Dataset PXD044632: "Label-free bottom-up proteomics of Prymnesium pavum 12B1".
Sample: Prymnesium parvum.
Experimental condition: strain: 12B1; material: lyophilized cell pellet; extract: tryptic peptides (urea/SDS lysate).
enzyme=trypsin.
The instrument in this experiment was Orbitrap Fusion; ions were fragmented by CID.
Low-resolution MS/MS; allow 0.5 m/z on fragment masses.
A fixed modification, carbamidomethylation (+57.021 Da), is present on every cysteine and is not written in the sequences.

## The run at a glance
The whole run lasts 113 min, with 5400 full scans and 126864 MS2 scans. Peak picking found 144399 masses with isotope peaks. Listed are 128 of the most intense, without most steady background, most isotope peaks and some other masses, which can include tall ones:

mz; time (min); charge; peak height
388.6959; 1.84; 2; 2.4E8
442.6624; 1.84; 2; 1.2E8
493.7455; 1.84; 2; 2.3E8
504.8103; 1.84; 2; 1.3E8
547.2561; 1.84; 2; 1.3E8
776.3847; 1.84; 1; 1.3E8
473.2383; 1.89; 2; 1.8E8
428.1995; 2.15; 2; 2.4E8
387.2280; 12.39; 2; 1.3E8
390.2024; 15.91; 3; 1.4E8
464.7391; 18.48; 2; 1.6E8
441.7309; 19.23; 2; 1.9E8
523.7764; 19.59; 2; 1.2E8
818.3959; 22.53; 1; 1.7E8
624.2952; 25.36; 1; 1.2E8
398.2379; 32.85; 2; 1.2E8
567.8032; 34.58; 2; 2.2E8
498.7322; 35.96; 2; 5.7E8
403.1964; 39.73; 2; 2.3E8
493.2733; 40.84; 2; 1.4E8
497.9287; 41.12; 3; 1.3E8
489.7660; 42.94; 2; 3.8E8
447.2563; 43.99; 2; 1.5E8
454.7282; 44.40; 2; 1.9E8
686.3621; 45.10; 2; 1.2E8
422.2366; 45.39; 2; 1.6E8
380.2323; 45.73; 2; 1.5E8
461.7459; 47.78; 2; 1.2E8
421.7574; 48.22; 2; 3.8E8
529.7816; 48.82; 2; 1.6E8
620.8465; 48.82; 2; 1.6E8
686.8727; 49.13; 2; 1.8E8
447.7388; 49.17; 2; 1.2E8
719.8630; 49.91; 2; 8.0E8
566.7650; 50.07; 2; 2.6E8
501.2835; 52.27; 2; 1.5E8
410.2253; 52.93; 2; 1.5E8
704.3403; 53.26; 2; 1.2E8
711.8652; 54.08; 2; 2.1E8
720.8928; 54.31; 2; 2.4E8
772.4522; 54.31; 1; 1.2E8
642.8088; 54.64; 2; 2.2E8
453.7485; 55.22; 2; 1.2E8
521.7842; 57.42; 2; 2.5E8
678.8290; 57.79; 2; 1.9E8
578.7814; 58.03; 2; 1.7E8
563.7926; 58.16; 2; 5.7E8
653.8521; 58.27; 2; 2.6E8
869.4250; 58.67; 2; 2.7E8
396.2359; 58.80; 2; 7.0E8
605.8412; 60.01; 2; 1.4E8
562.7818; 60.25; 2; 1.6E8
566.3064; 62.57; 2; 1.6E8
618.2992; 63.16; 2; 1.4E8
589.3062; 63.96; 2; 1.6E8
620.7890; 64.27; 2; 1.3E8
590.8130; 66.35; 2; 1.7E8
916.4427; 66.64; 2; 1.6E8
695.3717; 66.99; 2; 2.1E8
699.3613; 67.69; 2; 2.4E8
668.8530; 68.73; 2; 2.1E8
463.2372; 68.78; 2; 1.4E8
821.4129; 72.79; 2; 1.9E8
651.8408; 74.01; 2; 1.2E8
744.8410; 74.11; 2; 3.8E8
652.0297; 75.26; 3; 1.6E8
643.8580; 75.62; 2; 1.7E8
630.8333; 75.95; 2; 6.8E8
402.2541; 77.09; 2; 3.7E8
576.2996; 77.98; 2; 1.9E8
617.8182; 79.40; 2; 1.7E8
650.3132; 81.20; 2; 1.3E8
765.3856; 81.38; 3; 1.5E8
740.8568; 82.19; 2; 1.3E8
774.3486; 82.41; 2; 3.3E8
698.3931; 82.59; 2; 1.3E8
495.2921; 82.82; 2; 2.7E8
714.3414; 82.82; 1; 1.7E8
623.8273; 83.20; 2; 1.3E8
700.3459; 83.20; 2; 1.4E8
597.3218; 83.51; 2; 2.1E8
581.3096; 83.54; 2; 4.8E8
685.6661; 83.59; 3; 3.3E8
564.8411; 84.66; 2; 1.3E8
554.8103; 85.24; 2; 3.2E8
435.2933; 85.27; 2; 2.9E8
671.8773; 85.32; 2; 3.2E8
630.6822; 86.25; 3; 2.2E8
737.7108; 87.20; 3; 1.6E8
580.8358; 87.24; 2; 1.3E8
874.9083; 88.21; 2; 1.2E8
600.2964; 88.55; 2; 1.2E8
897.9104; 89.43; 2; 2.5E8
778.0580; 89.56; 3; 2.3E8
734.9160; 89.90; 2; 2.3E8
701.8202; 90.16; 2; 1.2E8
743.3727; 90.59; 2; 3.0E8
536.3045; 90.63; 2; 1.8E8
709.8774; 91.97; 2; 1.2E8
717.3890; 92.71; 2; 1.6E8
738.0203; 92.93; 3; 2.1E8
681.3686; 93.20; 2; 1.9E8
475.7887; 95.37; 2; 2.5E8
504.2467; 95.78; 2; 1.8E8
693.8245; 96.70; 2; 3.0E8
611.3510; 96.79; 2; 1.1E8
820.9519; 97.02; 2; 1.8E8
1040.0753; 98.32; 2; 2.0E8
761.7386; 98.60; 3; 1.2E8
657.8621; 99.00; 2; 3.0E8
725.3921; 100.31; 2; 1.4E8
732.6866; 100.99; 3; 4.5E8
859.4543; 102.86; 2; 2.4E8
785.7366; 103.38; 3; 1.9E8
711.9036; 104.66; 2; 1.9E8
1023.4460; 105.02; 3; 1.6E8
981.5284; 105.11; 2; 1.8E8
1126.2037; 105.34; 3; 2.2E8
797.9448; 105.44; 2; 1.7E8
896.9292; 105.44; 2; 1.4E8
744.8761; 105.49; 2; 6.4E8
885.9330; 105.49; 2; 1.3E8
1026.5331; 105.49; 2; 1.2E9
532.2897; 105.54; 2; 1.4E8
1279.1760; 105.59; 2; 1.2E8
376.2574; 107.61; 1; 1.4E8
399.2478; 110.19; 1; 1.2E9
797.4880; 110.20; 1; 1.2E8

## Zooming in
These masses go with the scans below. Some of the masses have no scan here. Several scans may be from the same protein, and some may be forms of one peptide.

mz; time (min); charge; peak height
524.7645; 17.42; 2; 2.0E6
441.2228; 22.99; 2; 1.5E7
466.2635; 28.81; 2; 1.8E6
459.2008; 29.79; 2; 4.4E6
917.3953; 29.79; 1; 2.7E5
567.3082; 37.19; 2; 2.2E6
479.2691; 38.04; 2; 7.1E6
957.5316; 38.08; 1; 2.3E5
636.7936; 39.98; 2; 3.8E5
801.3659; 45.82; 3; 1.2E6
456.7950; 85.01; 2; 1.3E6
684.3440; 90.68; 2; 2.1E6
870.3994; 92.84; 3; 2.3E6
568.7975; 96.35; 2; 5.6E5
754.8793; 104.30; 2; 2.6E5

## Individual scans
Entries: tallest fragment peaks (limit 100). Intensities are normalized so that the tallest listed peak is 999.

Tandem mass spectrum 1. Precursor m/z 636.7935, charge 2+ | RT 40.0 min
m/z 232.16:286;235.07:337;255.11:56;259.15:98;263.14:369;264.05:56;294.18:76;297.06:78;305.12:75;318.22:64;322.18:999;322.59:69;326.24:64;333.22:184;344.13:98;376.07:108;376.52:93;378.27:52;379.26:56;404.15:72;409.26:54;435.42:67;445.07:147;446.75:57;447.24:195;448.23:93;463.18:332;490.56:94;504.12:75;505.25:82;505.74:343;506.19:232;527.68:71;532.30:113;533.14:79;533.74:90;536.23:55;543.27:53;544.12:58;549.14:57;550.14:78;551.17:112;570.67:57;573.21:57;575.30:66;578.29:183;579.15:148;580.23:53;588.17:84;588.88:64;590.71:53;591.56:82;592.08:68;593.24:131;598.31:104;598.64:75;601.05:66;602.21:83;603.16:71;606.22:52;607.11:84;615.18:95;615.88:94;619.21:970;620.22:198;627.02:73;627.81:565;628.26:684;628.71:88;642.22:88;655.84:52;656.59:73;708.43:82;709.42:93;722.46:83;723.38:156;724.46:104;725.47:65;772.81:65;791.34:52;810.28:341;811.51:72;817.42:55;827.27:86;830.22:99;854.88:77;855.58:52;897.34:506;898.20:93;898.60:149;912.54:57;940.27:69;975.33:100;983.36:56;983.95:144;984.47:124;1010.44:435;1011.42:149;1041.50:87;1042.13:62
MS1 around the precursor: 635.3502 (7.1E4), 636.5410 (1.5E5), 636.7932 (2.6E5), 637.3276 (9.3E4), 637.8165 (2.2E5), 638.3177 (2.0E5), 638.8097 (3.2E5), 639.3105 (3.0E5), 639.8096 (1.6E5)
Peak labels: y(2) +GR at 232.16; y(3) +T at 333.22; y(4) +A at 404.15; y(5) +M(ox) at 551.17; y(7) +GD at 723.38; y(8) +S at 810.28; y(9) +S at 897.34; y(10) +L at 1010.44; y(10) 2+ at 505.74; b(2) +YV at 263.14; b(3) +L at 376.07; b(4) +S at 463.18; b(7) +SGD at 722.46; b(10) +M(ox)AT at 1041.50; b(5)-H2O at 532.30; a(2) at 235.07; precursor-H2O 2+ at 628.26; y(9) M+1 at 898.20; y(10) M+1 at 1011.42
Sequence: YVLSSGDM(ox)ATGR, almost certain, 99%

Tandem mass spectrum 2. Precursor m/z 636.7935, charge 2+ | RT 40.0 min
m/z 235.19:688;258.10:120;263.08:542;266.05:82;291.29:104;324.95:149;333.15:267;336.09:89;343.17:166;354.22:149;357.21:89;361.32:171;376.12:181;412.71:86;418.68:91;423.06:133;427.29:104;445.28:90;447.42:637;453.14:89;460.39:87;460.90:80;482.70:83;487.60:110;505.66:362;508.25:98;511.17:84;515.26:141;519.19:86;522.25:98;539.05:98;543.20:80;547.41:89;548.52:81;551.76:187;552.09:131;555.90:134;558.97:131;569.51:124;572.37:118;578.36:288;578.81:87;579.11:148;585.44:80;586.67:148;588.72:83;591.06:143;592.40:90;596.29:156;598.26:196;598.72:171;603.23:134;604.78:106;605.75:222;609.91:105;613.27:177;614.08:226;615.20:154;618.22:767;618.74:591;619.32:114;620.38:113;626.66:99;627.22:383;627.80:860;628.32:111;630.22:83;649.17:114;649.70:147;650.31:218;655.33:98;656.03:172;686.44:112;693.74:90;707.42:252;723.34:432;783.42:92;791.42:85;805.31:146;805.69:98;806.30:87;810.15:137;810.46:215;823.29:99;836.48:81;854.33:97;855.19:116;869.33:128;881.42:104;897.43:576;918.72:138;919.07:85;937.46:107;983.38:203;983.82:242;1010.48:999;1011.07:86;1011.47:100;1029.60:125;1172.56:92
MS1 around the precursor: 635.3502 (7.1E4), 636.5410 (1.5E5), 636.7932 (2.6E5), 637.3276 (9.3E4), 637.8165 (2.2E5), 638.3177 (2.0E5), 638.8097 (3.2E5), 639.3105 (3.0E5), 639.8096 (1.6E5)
The same precursor as scan 1 and at about the same time. Shared peaks include that scan's b(2), b(3), y(3), y(7), y(8), y(9), y(10) and y(10) 2+.
Peak labels: y(3) +TGR at 333.15; y(7) at 723.34; y(8) +S at 810.46; y(9) +S at 897.43; y(10) +L at 1010.48; y(10) 2+ at 505.66; b(2) +YV at 263.08; b(3) +L at 376.12; b(8) at 869.33; b(4)-H2O at 445.28; a(2) at 235.19; a(5) at 522.25; precursor-H2O 2+ at 627.80
Sequence: YVLSSGDM(ox)ATGR, almost certain, 99%

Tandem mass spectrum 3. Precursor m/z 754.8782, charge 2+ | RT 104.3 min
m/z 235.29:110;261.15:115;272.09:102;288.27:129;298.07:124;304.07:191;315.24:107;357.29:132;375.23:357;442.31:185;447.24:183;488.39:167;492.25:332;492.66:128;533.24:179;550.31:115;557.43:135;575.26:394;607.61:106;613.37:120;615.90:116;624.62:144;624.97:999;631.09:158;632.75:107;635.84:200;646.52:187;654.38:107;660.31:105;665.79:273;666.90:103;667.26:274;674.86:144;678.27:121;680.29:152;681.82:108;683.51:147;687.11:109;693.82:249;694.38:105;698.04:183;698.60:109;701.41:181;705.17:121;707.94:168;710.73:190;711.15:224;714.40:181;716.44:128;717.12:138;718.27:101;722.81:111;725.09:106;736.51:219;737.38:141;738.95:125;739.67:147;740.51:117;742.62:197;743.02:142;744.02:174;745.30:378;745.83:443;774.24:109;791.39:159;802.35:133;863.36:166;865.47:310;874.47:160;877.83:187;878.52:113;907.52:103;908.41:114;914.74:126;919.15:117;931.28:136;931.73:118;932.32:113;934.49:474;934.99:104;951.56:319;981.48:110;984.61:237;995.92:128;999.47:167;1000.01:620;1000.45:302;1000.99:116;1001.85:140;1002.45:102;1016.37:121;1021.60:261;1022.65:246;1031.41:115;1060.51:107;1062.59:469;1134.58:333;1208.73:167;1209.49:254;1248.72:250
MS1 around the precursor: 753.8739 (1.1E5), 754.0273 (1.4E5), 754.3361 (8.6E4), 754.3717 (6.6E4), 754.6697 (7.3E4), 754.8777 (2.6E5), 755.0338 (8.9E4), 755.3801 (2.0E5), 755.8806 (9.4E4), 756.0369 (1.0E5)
Peak labels: y(2) +ER at 304.07; y(3) +A at 375.23; y(4) +I at 488.39; y(6) +DL at 716.44; y(7) +M(ox) at 863.36; y(8) +A at 934.49; y(9) +Q at 1062.59; y(10) +W at 1248.72; y(10) 2+ at 624.97; b(2) +LF at 261.15; b(3) +W at 447.24; b(4) +Q at 575.26; b(7) +AM(ox)D at 908.41; b(8) +L at 1021.60; b(9) +I at 1134.58; precursor-H2O 2+ at 745.83
Sequence: LFWQAM(ox)DLIAER, almost certain, 99%

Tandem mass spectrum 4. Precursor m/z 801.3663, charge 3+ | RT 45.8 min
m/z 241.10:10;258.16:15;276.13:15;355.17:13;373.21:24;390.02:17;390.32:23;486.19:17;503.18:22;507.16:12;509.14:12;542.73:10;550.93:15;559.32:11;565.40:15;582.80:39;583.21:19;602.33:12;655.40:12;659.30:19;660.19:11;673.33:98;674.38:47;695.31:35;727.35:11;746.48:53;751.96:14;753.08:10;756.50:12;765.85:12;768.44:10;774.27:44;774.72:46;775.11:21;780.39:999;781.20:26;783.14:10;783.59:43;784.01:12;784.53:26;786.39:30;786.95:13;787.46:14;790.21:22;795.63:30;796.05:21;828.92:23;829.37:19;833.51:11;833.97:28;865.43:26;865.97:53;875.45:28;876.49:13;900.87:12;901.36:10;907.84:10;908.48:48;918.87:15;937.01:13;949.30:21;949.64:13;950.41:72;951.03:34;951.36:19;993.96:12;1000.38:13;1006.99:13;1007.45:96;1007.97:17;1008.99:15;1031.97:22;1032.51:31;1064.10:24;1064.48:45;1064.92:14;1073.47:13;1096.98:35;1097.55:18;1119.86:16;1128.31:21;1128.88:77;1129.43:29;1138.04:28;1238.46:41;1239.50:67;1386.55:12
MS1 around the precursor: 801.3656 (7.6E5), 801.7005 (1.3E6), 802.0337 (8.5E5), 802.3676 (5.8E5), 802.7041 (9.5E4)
Peak labels: -
Sequence: unassigned

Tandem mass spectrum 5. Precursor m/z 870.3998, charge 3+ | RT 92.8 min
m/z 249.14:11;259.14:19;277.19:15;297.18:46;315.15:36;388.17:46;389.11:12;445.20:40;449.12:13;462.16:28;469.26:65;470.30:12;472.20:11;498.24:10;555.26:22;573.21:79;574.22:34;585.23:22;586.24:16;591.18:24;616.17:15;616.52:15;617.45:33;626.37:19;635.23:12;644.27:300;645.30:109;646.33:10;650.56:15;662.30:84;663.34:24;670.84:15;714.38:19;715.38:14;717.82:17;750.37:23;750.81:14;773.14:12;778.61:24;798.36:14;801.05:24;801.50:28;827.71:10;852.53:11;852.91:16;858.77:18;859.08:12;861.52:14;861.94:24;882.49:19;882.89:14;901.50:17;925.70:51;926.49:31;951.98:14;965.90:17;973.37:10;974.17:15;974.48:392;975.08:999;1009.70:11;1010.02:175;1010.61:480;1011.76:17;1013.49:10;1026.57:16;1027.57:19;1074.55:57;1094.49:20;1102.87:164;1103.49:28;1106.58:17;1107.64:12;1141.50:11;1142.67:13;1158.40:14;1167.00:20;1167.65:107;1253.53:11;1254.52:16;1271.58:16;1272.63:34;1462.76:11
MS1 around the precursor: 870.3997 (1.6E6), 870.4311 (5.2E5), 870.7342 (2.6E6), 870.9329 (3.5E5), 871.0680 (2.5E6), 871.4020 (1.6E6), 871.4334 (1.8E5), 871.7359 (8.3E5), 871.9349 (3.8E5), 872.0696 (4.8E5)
Peak labels: y(5) at 585.23; y(14) 2+ at 750.37; y(15) 2+ +T at 801.05; y(18) 2+ +PSY at 974.48; y(19) 2+ +A at 1010.02; y(21) 2+ +GQ at 1102.87; y(22) 2+ +E at 1167.00; y(22) 3+ at 778.61; b(5) at 591.18; b(6) +A at 662.30; b(3)-H2O at 388.17; b(4)-H2O at 445.20; b(5)-H2O at 573.21; b(6)-H2O or y(18)-H2O 3+ at 644.27; b(3)-H2O M+1 at 389.11; b(6) M+1 at 663.34
Sequence: EFEGQAPSYTSLNHFGSGDIPMPK, almost certain, 99%

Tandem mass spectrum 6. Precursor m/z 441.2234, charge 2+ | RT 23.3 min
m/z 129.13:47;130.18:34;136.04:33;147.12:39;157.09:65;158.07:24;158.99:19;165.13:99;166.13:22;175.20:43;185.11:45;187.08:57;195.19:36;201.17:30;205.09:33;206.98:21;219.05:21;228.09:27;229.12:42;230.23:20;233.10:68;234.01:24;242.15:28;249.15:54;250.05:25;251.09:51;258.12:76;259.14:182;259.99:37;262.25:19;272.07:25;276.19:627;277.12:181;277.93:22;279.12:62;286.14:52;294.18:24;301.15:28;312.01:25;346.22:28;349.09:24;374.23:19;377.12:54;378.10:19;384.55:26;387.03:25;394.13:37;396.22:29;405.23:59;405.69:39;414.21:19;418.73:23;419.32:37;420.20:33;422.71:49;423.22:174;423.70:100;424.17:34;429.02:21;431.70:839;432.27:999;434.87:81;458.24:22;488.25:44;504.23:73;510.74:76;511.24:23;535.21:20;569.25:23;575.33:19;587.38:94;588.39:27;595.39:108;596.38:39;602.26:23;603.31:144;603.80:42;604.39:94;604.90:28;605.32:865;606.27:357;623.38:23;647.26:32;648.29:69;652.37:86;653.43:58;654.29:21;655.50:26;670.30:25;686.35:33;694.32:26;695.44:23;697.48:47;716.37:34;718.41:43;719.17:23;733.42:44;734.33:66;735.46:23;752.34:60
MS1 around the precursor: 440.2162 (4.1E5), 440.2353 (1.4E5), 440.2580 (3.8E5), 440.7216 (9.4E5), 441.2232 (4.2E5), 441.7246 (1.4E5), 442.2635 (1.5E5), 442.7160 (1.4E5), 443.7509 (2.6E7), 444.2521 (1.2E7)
Peak labels: -
Sequence: not identified

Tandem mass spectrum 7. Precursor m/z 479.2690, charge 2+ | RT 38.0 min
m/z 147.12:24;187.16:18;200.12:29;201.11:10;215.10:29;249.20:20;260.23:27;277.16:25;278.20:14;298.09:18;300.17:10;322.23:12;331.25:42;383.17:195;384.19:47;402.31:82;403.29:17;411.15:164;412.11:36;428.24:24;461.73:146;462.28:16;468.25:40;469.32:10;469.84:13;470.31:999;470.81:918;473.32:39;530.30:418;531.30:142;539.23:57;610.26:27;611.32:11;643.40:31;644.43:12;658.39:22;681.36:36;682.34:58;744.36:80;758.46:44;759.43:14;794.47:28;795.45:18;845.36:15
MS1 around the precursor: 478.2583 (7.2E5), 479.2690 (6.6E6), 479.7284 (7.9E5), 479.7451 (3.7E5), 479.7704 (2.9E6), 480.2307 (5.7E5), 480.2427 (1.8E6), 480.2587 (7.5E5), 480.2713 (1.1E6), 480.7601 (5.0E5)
Peak labels: y(1) +K at 147.12; y(2) +I at 260.23; y(3) +A at 331.25; y(4) +A at 402.31; y(5) +A at 473.32; y(6) +G at 530.30; y(7) +I at 643.40; y(8) +D at 758.46; b(2) +QA at 200.12; b(4) +DI at 428.24; b(4)-NH3 at 411.15; b(5)-NH3 at 468.25; b(6)-NH3 at 539.23; b(7)-NH3 at 610.26; b(8)-NH3 at 681.36; b(9)-NH3 at 794.47; precursor-H2O 2+ at 470.31; y(4) M+1 at 403.29; b(4)-NH3 M+1 at 412.11; b(5)-NH3 M+1 at 469.32; y(6) M+1 at 531.30; b(7)-NH3 M+1 at 611.32; y(7) M+1 at 644.43; y(8) M+1 at 759.43; b(9)-NH3 M+1 at 795.45
Sequence: QADIGAAAIK, almost certain, 99%

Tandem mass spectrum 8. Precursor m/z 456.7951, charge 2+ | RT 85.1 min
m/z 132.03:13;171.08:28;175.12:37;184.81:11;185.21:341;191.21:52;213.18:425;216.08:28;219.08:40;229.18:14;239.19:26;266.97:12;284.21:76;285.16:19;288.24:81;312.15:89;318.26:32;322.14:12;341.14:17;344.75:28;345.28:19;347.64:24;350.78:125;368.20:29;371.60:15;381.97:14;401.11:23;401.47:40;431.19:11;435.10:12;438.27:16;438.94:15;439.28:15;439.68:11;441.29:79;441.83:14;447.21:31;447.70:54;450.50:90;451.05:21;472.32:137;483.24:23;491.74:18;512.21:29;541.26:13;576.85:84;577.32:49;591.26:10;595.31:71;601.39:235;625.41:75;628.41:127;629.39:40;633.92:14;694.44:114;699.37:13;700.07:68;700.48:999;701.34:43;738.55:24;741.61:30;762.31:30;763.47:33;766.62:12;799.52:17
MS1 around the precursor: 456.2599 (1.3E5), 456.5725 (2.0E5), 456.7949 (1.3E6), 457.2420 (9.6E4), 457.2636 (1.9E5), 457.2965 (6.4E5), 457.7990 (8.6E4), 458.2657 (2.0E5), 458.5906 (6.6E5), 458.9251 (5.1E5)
Peak labels: y(1) +R at 175.12; y(2) +L at 288.24; y(4) +AL at 472.32; y(5) +E at 601.39; y(6) +V at 700.48; y(6) 2+ at 350.78; b(2) +LV at 213.18; b(3) +V at 312.15; b(4) +E at 441.29; b(5) +A at 512.21; b(6) +L at 625.41; b(7) +L at 738.55; a(2) at 185.21; a(3) at 284.21; y(6) M+1 at 701.34
Sequence: LVVEALLR, almost certain, 99%

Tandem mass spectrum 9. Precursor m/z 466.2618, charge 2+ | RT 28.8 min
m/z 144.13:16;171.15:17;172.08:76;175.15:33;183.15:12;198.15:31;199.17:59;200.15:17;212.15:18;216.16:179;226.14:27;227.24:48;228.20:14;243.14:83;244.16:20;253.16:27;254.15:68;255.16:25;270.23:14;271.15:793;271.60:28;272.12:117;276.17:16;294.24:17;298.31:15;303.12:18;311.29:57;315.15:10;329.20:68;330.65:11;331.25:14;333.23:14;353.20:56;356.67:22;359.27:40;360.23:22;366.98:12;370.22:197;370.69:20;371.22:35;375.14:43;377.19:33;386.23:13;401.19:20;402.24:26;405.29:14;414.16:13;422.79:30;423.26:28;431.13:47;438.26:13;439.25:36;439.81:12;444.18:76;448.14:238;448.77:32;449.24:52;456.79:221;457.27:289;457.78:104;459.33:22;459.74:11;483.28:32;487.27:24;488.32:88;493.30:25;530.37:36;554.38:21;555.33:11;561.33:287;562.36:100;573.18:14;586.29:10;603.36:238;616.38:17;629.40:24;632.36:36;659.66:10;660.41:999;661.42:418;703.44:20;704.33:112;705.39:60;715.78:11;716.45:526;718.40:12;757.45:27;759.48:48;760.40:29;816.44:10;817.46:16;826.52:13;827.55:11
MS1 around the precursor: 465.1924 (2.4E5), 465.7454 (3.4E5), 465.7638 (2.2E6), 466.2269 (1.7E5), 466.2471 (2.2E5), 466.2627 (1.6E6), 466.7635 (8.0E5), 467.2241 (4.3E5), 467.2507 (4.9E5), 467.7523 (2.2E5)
Peak labels: y(1) +R at 175.15; y(3) +AL at 359.27; y(4) +E at 488.32; y(5) +D at 603.36; y(6) +L at 716.45; y(7) 2+ +K at 422.79; b(2) +SK at 216.16; b(3) +L at 329.20; b(4) +D at 444.18; b(7) +EAL at 757.45; y(2)-NH3 at 271.15; b(2)-H2O at 198.15; b(2)-NH3 at 199.17; b(3)-H2O at 311.29; precursor-H2O 2+ at 457.27
Sequence: SKLDEALR, highly likely, 90%

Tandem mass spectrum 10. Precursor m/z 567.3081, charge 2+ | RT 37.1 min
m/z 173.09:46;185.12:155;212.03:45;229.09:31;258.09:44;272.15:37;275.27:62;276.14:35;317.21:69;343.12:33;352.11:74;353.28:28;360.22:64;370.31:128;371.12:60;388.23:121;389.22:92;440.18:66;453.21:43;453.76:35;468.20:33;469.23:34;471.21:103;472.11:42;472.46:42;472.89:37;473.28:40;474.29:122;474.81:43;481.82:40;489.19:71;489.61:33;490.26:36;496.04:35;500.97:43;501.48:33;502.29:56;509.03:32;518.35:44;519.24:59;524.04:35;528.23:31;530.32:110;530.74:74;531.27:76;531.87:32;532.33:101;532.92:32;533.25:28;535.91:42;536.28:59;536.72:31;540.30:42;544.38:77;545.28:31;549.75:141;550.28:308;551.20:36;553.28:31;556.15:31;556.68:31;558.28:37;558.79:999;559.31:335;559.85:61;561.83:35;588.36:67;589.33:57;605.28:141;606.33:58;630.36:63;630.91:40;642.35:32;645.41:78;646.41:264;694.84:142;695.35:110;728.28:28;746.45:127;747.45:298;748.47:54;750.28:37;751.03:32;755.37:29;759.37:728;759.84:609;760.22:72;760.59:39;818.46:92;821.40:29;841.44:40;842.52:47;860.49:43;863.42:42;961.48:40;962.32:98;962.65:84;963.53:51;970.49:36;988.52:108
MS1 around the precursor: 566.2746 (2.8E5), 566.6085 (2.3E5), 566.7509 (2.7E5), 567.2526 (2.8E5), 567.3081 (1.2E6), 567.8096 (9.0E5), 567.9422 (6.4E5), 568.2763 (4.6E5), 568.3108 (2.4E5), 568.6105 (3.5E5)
Peak labels: y(2) +QK at 275.27; y(5) +SLL at 588.36; y(6) +G at 645.41; y(7) +T at 746.45; y(10) +GSA at 961.48; b(2) +AT at 173.09; b(4) +GS at 317.21; b(6) +AT at 489.19; y(3)-H2O at 370.31; b(3)-H2O at 212.03; b(6)-H2O at 471.21; b(7)-H2O at 528.23; b(10)-H2O at 841.44; b(11)-NH3 at 970.49; a(5) at 360.22; a(8) at 605.28; b(5) or y(3) at 388.23; precursor-H2O 2+ at 558.79; b(6)-H2O M+1 at 472.11
Sequence: ATGSATGSLLQK, almost certain, 99%

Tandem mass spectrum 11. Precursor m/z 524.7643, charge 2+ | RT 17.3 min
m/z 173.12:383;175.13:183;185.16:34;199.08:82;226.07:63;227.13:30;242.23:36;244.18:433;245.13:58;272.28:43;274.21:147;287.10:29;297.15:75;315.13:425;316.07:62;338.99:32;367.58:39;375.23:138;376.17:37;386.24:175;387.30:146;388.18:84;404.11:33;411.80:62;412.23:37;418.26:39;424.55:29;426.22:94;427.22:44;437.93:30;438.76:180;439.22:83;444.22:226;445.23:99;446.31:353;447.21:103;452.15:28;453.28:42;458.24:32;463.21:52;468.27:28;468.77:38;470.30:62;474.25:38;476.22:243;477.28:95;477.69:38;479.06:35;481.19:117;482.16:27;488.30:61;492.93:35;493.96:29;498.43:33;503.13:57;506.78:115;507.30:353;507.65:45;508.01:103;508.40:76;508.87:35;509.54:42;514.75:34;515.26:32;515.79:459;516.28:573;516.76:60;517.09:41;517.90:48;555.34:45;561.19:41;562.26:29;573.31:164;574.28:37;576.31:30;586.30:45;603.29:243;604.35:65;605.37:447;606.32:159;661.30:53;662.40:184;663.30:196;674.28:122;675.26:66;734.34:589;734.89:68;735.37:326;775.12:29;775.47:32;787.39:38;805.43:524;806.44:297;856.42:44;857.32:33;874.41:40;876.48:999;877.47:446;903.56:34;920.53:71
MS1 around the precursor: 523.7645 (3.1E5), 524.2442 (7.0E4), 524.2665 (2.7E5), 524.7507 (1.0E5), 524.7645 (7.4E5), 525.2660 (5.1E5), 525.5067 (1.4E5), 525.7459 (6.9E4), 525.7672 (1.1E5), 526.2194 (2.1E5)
Peak labels: y(1) +R at 175.13; y(2) +V at 274.21; y(3) +T at 375.23; y(4) +T at 476.22; y(5) +E at 605.37; y(6) +E at 734.34; y(7) +A at 805.43; y(8) +A at 876.48; y(8) 2+ at 438.76; b(2) +TA at 173.12; b(3) +A at 244.18; b(4) +A at 315.13; b(5) +E at 444.22; b(6) +E at 573.31; b(7) +T at 674.28; b(9) +TV at 874.41; y(7)-H2O at 787.39; b(3)-H2O at 226.07; b(4)-H2O at 297.15; b(5)-H2O at 426.22; b(6)-H2O at 555.34; b(9)-H2O at 856.42; precursor-H2O 2+ at 515.79; y(3) M+1 at 376.17; y(4) M+1 at 477.28; b(6) M+1 at 574.28; y(5) M+1 at 606.32; b(7) M+1 at 675.26; y(7) M+1 at 806.44; y(8) M+1 at 877.47
Sequence: TAAAEETTVR, almost certain, 99%

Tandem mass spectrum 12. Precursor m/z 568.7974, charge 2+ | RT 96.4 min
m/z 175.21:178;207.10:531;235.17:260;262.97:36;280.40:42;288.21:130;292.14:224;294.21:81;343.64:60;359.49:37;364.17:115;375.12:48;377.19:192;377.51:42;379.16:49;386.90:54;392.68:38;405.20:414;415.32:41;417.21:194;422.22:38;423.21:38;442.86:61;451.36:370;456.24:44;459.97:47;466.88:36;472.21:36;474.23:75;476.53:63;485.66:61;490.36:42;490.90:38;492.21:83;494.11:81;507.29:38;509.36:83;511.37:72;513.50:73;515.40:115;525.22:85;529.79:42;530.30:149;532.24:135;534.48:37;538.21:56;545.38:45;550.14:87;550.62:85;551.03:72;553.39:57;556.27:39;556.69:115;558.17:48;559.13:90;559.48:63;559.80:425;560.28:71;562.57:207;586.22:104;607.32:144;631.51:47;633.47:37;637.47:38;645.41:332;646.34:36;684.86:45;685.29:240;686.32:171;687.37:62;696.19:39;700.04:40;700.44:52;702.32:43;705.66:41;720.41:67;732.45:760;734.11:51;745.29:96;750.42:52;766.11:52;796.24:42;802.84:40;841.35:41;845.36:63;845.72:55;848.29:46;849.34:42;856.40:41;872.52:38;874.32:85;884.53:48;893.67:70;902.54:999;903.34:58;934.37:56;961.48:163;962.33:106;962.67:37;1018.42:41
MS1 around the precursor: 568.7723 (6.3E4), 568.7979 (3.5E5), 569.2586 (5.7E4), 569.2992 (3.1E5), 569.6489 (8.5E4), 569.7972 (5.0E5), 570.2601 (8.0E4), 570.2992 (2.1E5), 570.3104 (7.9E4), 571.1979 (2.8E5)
Peak labels: y(1) +R at 175.21; y(2) +I at 288.21; y(3) +E at 417.21; y(4) +L at 530.30; y(5) +D at 645.41; y(6) +S at 732.45; y(8) +GL at 902.54; y(9) 2+ +F at 525.22; b(2) +SF at 235.17; b(3) +G at 292.14; b(4) +L at 405.20; b(5) +S at 492.21; b(6) +D at 607.32; b(7) +L at 720.41; y(8)-H2O at 884.53; b(5)-H2O at 474.23; b(7)-H2O at 702.32; a(2) at 207.10; a(4) at 377.19; precursor-H2O 2+ at 559.80; y(5) M+1 at 646.34
Sequence: SFGLSDLEIR, almost certain, 99%

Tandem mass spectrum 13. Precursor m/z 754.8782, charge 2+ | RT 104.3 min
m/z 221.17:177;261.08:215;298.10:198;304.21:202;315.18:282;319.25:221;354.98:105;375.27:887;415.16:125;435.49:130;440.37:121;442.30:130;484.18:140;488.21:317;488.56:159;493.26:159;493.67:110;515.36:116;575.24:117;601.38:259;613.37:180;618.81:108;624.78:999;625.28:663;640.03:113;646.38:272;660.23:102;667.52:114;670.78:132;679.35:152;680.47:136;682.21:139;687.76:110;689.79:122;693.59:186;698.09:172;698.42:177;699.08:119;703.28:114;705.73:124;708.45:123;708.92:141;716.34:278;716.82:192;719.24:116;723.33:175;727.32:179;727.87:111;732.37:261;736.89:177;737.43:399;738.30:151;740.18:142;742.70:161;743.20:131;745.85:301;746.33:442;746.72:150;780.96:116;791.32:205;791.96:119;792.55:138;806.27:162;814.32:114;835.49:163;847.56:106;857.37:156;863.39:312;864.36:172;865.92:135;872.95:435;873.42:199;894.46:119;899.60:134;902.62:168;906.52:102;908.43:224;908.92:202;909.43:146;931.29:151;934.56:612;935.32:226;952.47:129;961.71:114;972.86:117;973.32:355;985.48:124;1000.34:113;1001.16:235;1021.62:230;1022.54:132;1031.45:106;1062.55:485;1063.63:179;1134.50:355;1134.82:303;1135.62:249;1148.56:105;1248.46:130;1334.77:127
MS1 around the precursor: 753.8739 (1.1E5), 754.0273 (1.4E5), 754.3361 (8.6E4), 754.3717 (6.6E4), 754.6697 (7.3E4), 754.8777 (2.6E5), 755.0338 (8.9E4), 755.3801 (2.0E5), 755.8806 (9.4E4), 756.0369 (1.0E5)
Same precursor as scan 3 and at about the same time. Recurring here: that scan's y(3), y(4), y(6), y(7), y(8), y(9), y(10) and y(10) 2+.
Peak labels: y(2) +ER at 304.21; y(3) +A at 375.27; y(4) +I at 488.21; y(5) +L at 601.38; y(6) +D at 716.34; y(7) +M(ox) at 863.39; y(8) +A at 934.56; y(9) +Q at 1062.55; y(10) +W at 1248.46; y(10) 2+ at 624.78; b(2) +LF at 261.08; b(4) +WQ at 575.24; b(5) +A at 646.38; b(7) +M(ox)D at 908.43; b(8) +L at 1021.62; b(9) +I at 1134.50; b(11) +AE at 1334.77; y(11) 2+ or y(6)-H2O at 698.42; precursor-H2O 2+ at 746.33; y(7) M+1 at 864.36; b(8) M+1 at 1022.54; y(9) M+1 at 1063.63
Sequence: LFWQAM(ox)DLIAER, almost certain, 99%

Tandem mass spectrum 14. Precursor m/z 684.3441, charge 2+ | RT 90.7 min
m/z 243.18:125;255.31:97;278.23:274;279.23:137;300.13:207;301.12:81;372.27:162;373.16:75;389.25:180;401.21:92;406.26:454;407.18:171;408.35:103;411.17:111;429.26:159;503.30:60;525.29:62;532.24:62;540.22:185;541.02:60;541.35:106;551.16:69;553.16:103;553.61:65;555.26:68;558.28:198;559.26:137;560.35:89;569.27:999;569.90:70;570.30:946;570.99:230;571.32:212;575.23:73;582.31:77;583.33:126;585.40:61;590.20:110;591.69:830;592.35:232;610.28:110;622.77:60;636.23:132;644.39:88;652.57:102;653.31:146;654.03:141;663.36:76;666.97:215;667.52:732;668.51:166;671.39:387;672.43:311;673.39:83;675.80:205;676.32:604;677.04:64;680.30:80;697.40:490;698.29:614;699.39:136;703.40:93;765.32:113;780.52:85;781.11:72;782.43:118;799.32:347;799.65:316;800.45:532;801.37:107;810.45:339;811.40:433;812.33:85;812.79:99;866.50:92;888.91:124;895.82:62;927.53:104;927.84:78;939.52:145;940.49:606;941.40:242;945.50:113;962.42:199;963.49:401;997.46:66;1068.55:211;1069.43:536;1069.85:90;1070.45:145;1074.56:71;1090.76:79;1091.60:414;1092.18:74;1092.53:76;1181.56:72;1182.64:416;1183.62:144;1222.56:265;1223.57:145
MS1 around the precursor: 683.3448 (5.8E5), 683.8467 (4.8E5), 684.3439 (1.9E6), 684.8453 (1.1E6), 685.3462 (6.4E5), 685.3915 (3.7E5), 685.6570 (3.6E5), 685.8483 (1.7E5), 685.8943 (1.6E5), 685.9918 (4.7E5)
Peak labels: y(2) +MK at 278.23; y(3) +Q at 406.26; y(4) +Y at 569.27; y(5) +Q at 697.40; y(6) +L at 810.45; y(7) +E at 939.52; y(8) +E at 1068.55; y(9) +L at 1181.56; b(3) +SVL at 300.13; b(4) +E at 429.26; b(5) +E at 558.28; b(6) +L at 671.39; b(7) +Q at 799.32; b(9) +YQ at 1090.76; y(3)-NH3 at 389.25; y(5)-NH3 at 680.30; y(9)-H2O 2+ at 582.31; b(4)-H2O at 411.17; b(5)-H2O at 540.22; b(6)-H2O at 653.31; b(7)-NH3 at 782.43; b(8)-NH3 at 945.50; a(4) at 401.21; y(3) M+1 at 407.18
Sequence: SVLEELQYQMK, almost certain, 99%

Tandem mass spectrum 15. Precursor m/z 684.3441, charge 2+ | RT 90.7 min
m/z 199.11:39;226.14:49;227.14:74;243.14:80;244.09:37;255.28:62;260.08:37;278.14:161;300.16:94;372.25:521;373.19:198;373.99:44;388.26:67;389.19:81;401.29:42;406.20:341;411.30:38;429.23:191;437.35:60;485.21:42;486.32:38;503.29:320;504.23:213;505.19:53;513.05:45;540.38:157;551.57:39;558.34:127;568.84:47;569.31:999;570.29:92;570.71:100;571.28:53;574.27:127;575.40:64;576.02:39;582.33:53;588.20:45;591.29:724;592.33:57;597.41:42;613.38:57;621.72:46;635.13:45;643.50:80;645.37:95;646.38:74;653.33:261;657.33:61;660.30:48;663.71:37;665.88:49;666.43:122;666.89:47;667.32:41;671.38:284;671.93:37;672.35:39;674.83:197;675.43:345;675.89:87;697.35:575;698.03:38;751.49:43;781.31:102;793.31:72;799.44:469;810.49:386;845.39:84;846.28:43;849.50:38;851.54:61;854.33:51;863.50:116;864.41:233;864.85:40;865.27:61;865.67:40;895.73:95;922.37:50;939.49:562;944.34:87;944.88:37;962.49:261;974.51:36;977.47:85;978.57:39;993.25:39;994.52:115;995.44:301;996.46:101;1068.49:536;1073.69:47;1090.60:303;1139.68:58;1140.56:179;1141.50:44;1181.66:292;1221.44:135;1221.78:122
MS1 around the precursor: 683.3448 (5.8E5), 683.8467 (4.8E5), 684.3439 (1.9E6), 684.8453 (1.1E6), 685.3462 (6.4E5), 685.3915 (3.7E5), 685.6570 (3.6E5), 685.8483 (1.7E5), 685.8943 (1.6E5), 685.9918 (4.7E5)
The same precursor as scan 14 and at about the same time. The peaks in common include that scan's y(2), y(3), y(4), y(5), y(6), y(7), y(8) and y(9).
Peak labels: y(2) +MK at 278.14; y(3) +Q at 406.20; y(4) +Y at 569.31; y(5) +Q at 697.35; y(6) +L at 810.49; y(7) +E at 939.49; y(8) +E at 1068.49; y(9) +L at 1181.66; y(9) 2+ at 591.29; b(3) +SVL at 300.16; b(4) +E at 429.23; b(5) +E at 558.34; b(6) +L at 671.38; b(7) +Q at 799.44; b(8) +Y at 962.49; b(9) +Q at 1090.60; y(2)-H2O at 260.08; y(3)-H2O at 388.26; y(3)-NH3 at 389.19; b(4)-H2O at 411.30; b(5)-H2O at 540.38; b(6)-H2O at 653.33; a(4) at 401.29; precursor-H2O 2+ at 675.43; y(4) M+1 at 570.29
Sequence: SVLEELQYQMK, almost certain, 99%

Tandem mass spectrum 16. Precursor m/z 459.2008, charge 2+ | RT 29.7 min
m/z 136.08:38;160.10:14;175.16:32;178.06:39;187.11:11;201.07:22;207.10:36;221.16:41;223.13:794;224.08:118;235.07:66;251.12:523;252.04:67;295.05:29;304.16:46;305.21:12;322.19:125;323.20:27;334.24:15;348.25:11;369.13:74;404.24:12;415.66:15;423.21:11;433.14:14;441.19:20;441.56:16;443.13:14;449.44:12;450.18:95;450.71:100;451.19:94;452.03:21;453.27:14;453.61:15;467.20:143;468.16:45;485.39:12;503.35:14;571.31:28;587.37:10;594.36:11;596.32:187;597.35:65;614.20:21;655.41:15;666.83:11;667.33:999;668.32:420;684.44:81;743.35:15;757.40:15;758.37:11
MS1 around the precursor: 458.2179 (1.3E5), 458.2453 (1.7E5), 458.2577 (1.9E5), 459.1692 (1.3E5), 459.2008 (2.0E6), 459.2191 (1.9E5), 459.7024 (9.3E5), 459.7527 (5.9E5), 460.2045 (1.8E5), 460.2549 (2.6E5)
Peak labels: y(1) +R at 175.16; y(3) +YE at 467.20; y(4) +E at 596.32; y(5) +A at 667.33; b(2) +SY at 251.12; b(3) +A at 322.19; b(5) +EY at 614.20; a(2) at 223.13; imm Y at 136.08; y(3) M+1 at 468.16; y(4) M+1 at 597.35; y(5) M+1 at 668.32
Sequence: SYAEYER, almost certain, 99%

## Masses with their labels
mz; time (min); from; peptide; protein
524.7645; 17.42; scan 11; TAAAEETTVR; NAD(P)-binding domain-containing protein (A0AB34IE82)
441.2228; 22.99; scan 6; not assigned; -
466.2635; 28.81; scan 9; SKLDEALR; NAD(P)-binding domain-containing protein (A0AB34IE82)
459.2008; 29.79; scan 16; SYAEYER; PBP domain-containing protein (A0AB34J9D1)
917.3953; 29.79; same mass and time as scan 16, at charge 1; SYAEYER; PBP domain-containing protein (A0AB34J9D1)
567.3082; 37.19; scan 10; ATGSATGSLLQK; NAD(P)-binding domain-containing protein (A0AB34IE82)
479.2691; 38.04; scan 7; QADIGAAAIK; PBP domain-containing protein (A0AB34J9D1)
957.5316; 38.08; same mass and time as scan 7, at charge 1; QADIGAAAIK; PBP domain-containing protein (A0AB34J9D1)
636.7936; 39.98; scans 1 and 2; YVLSSGDM(ox)ATGR; NAD(P)-binding domain-containing protein (A0AB34IE82)
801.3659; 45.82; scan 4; not assigned; -
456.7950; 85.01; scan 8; LVVEALLR; NAD(P)-binding domain-containing protein (A0AB34IE82)
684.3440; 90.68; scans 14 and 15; SVLEELQYQMK; NAD(P)-binding domain-containing protein (A0AB34IE82)
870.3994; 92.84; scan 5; EFEGQAPSYTSLNHFGSGDIPMPK; PBP domain-containing protein (A0AB34J9D1)
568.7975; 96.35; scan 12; SFGLSDLEIR; Alpha-N-acetylglucosaminidase (A0AB34JX03)
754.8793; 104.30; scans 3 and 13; LFWQAM(ox)DLIAER; PBP domain-containing protein (A0AB34J9D1)

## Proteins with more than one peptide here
- Scans 1, 2, 8, 9, 10, 11, 14 and 15: 6 peptides of NAD(P)-binding domain-containing protein (AB1Y20_013877, A0AB34IE82). These scans cover residues 98-109, 137-146, 318-325, 340-347, 396-406 and 515-526 of its 609 residues.
- Scans 3, 5, 7, 13 and 16: 4 peptides of PBP domain-containing protein (AB1Y20_002553, A0AB34J9D1). These scans cover residues 253-262, 389-395, 442-453 and 473-496 of its 890 residues.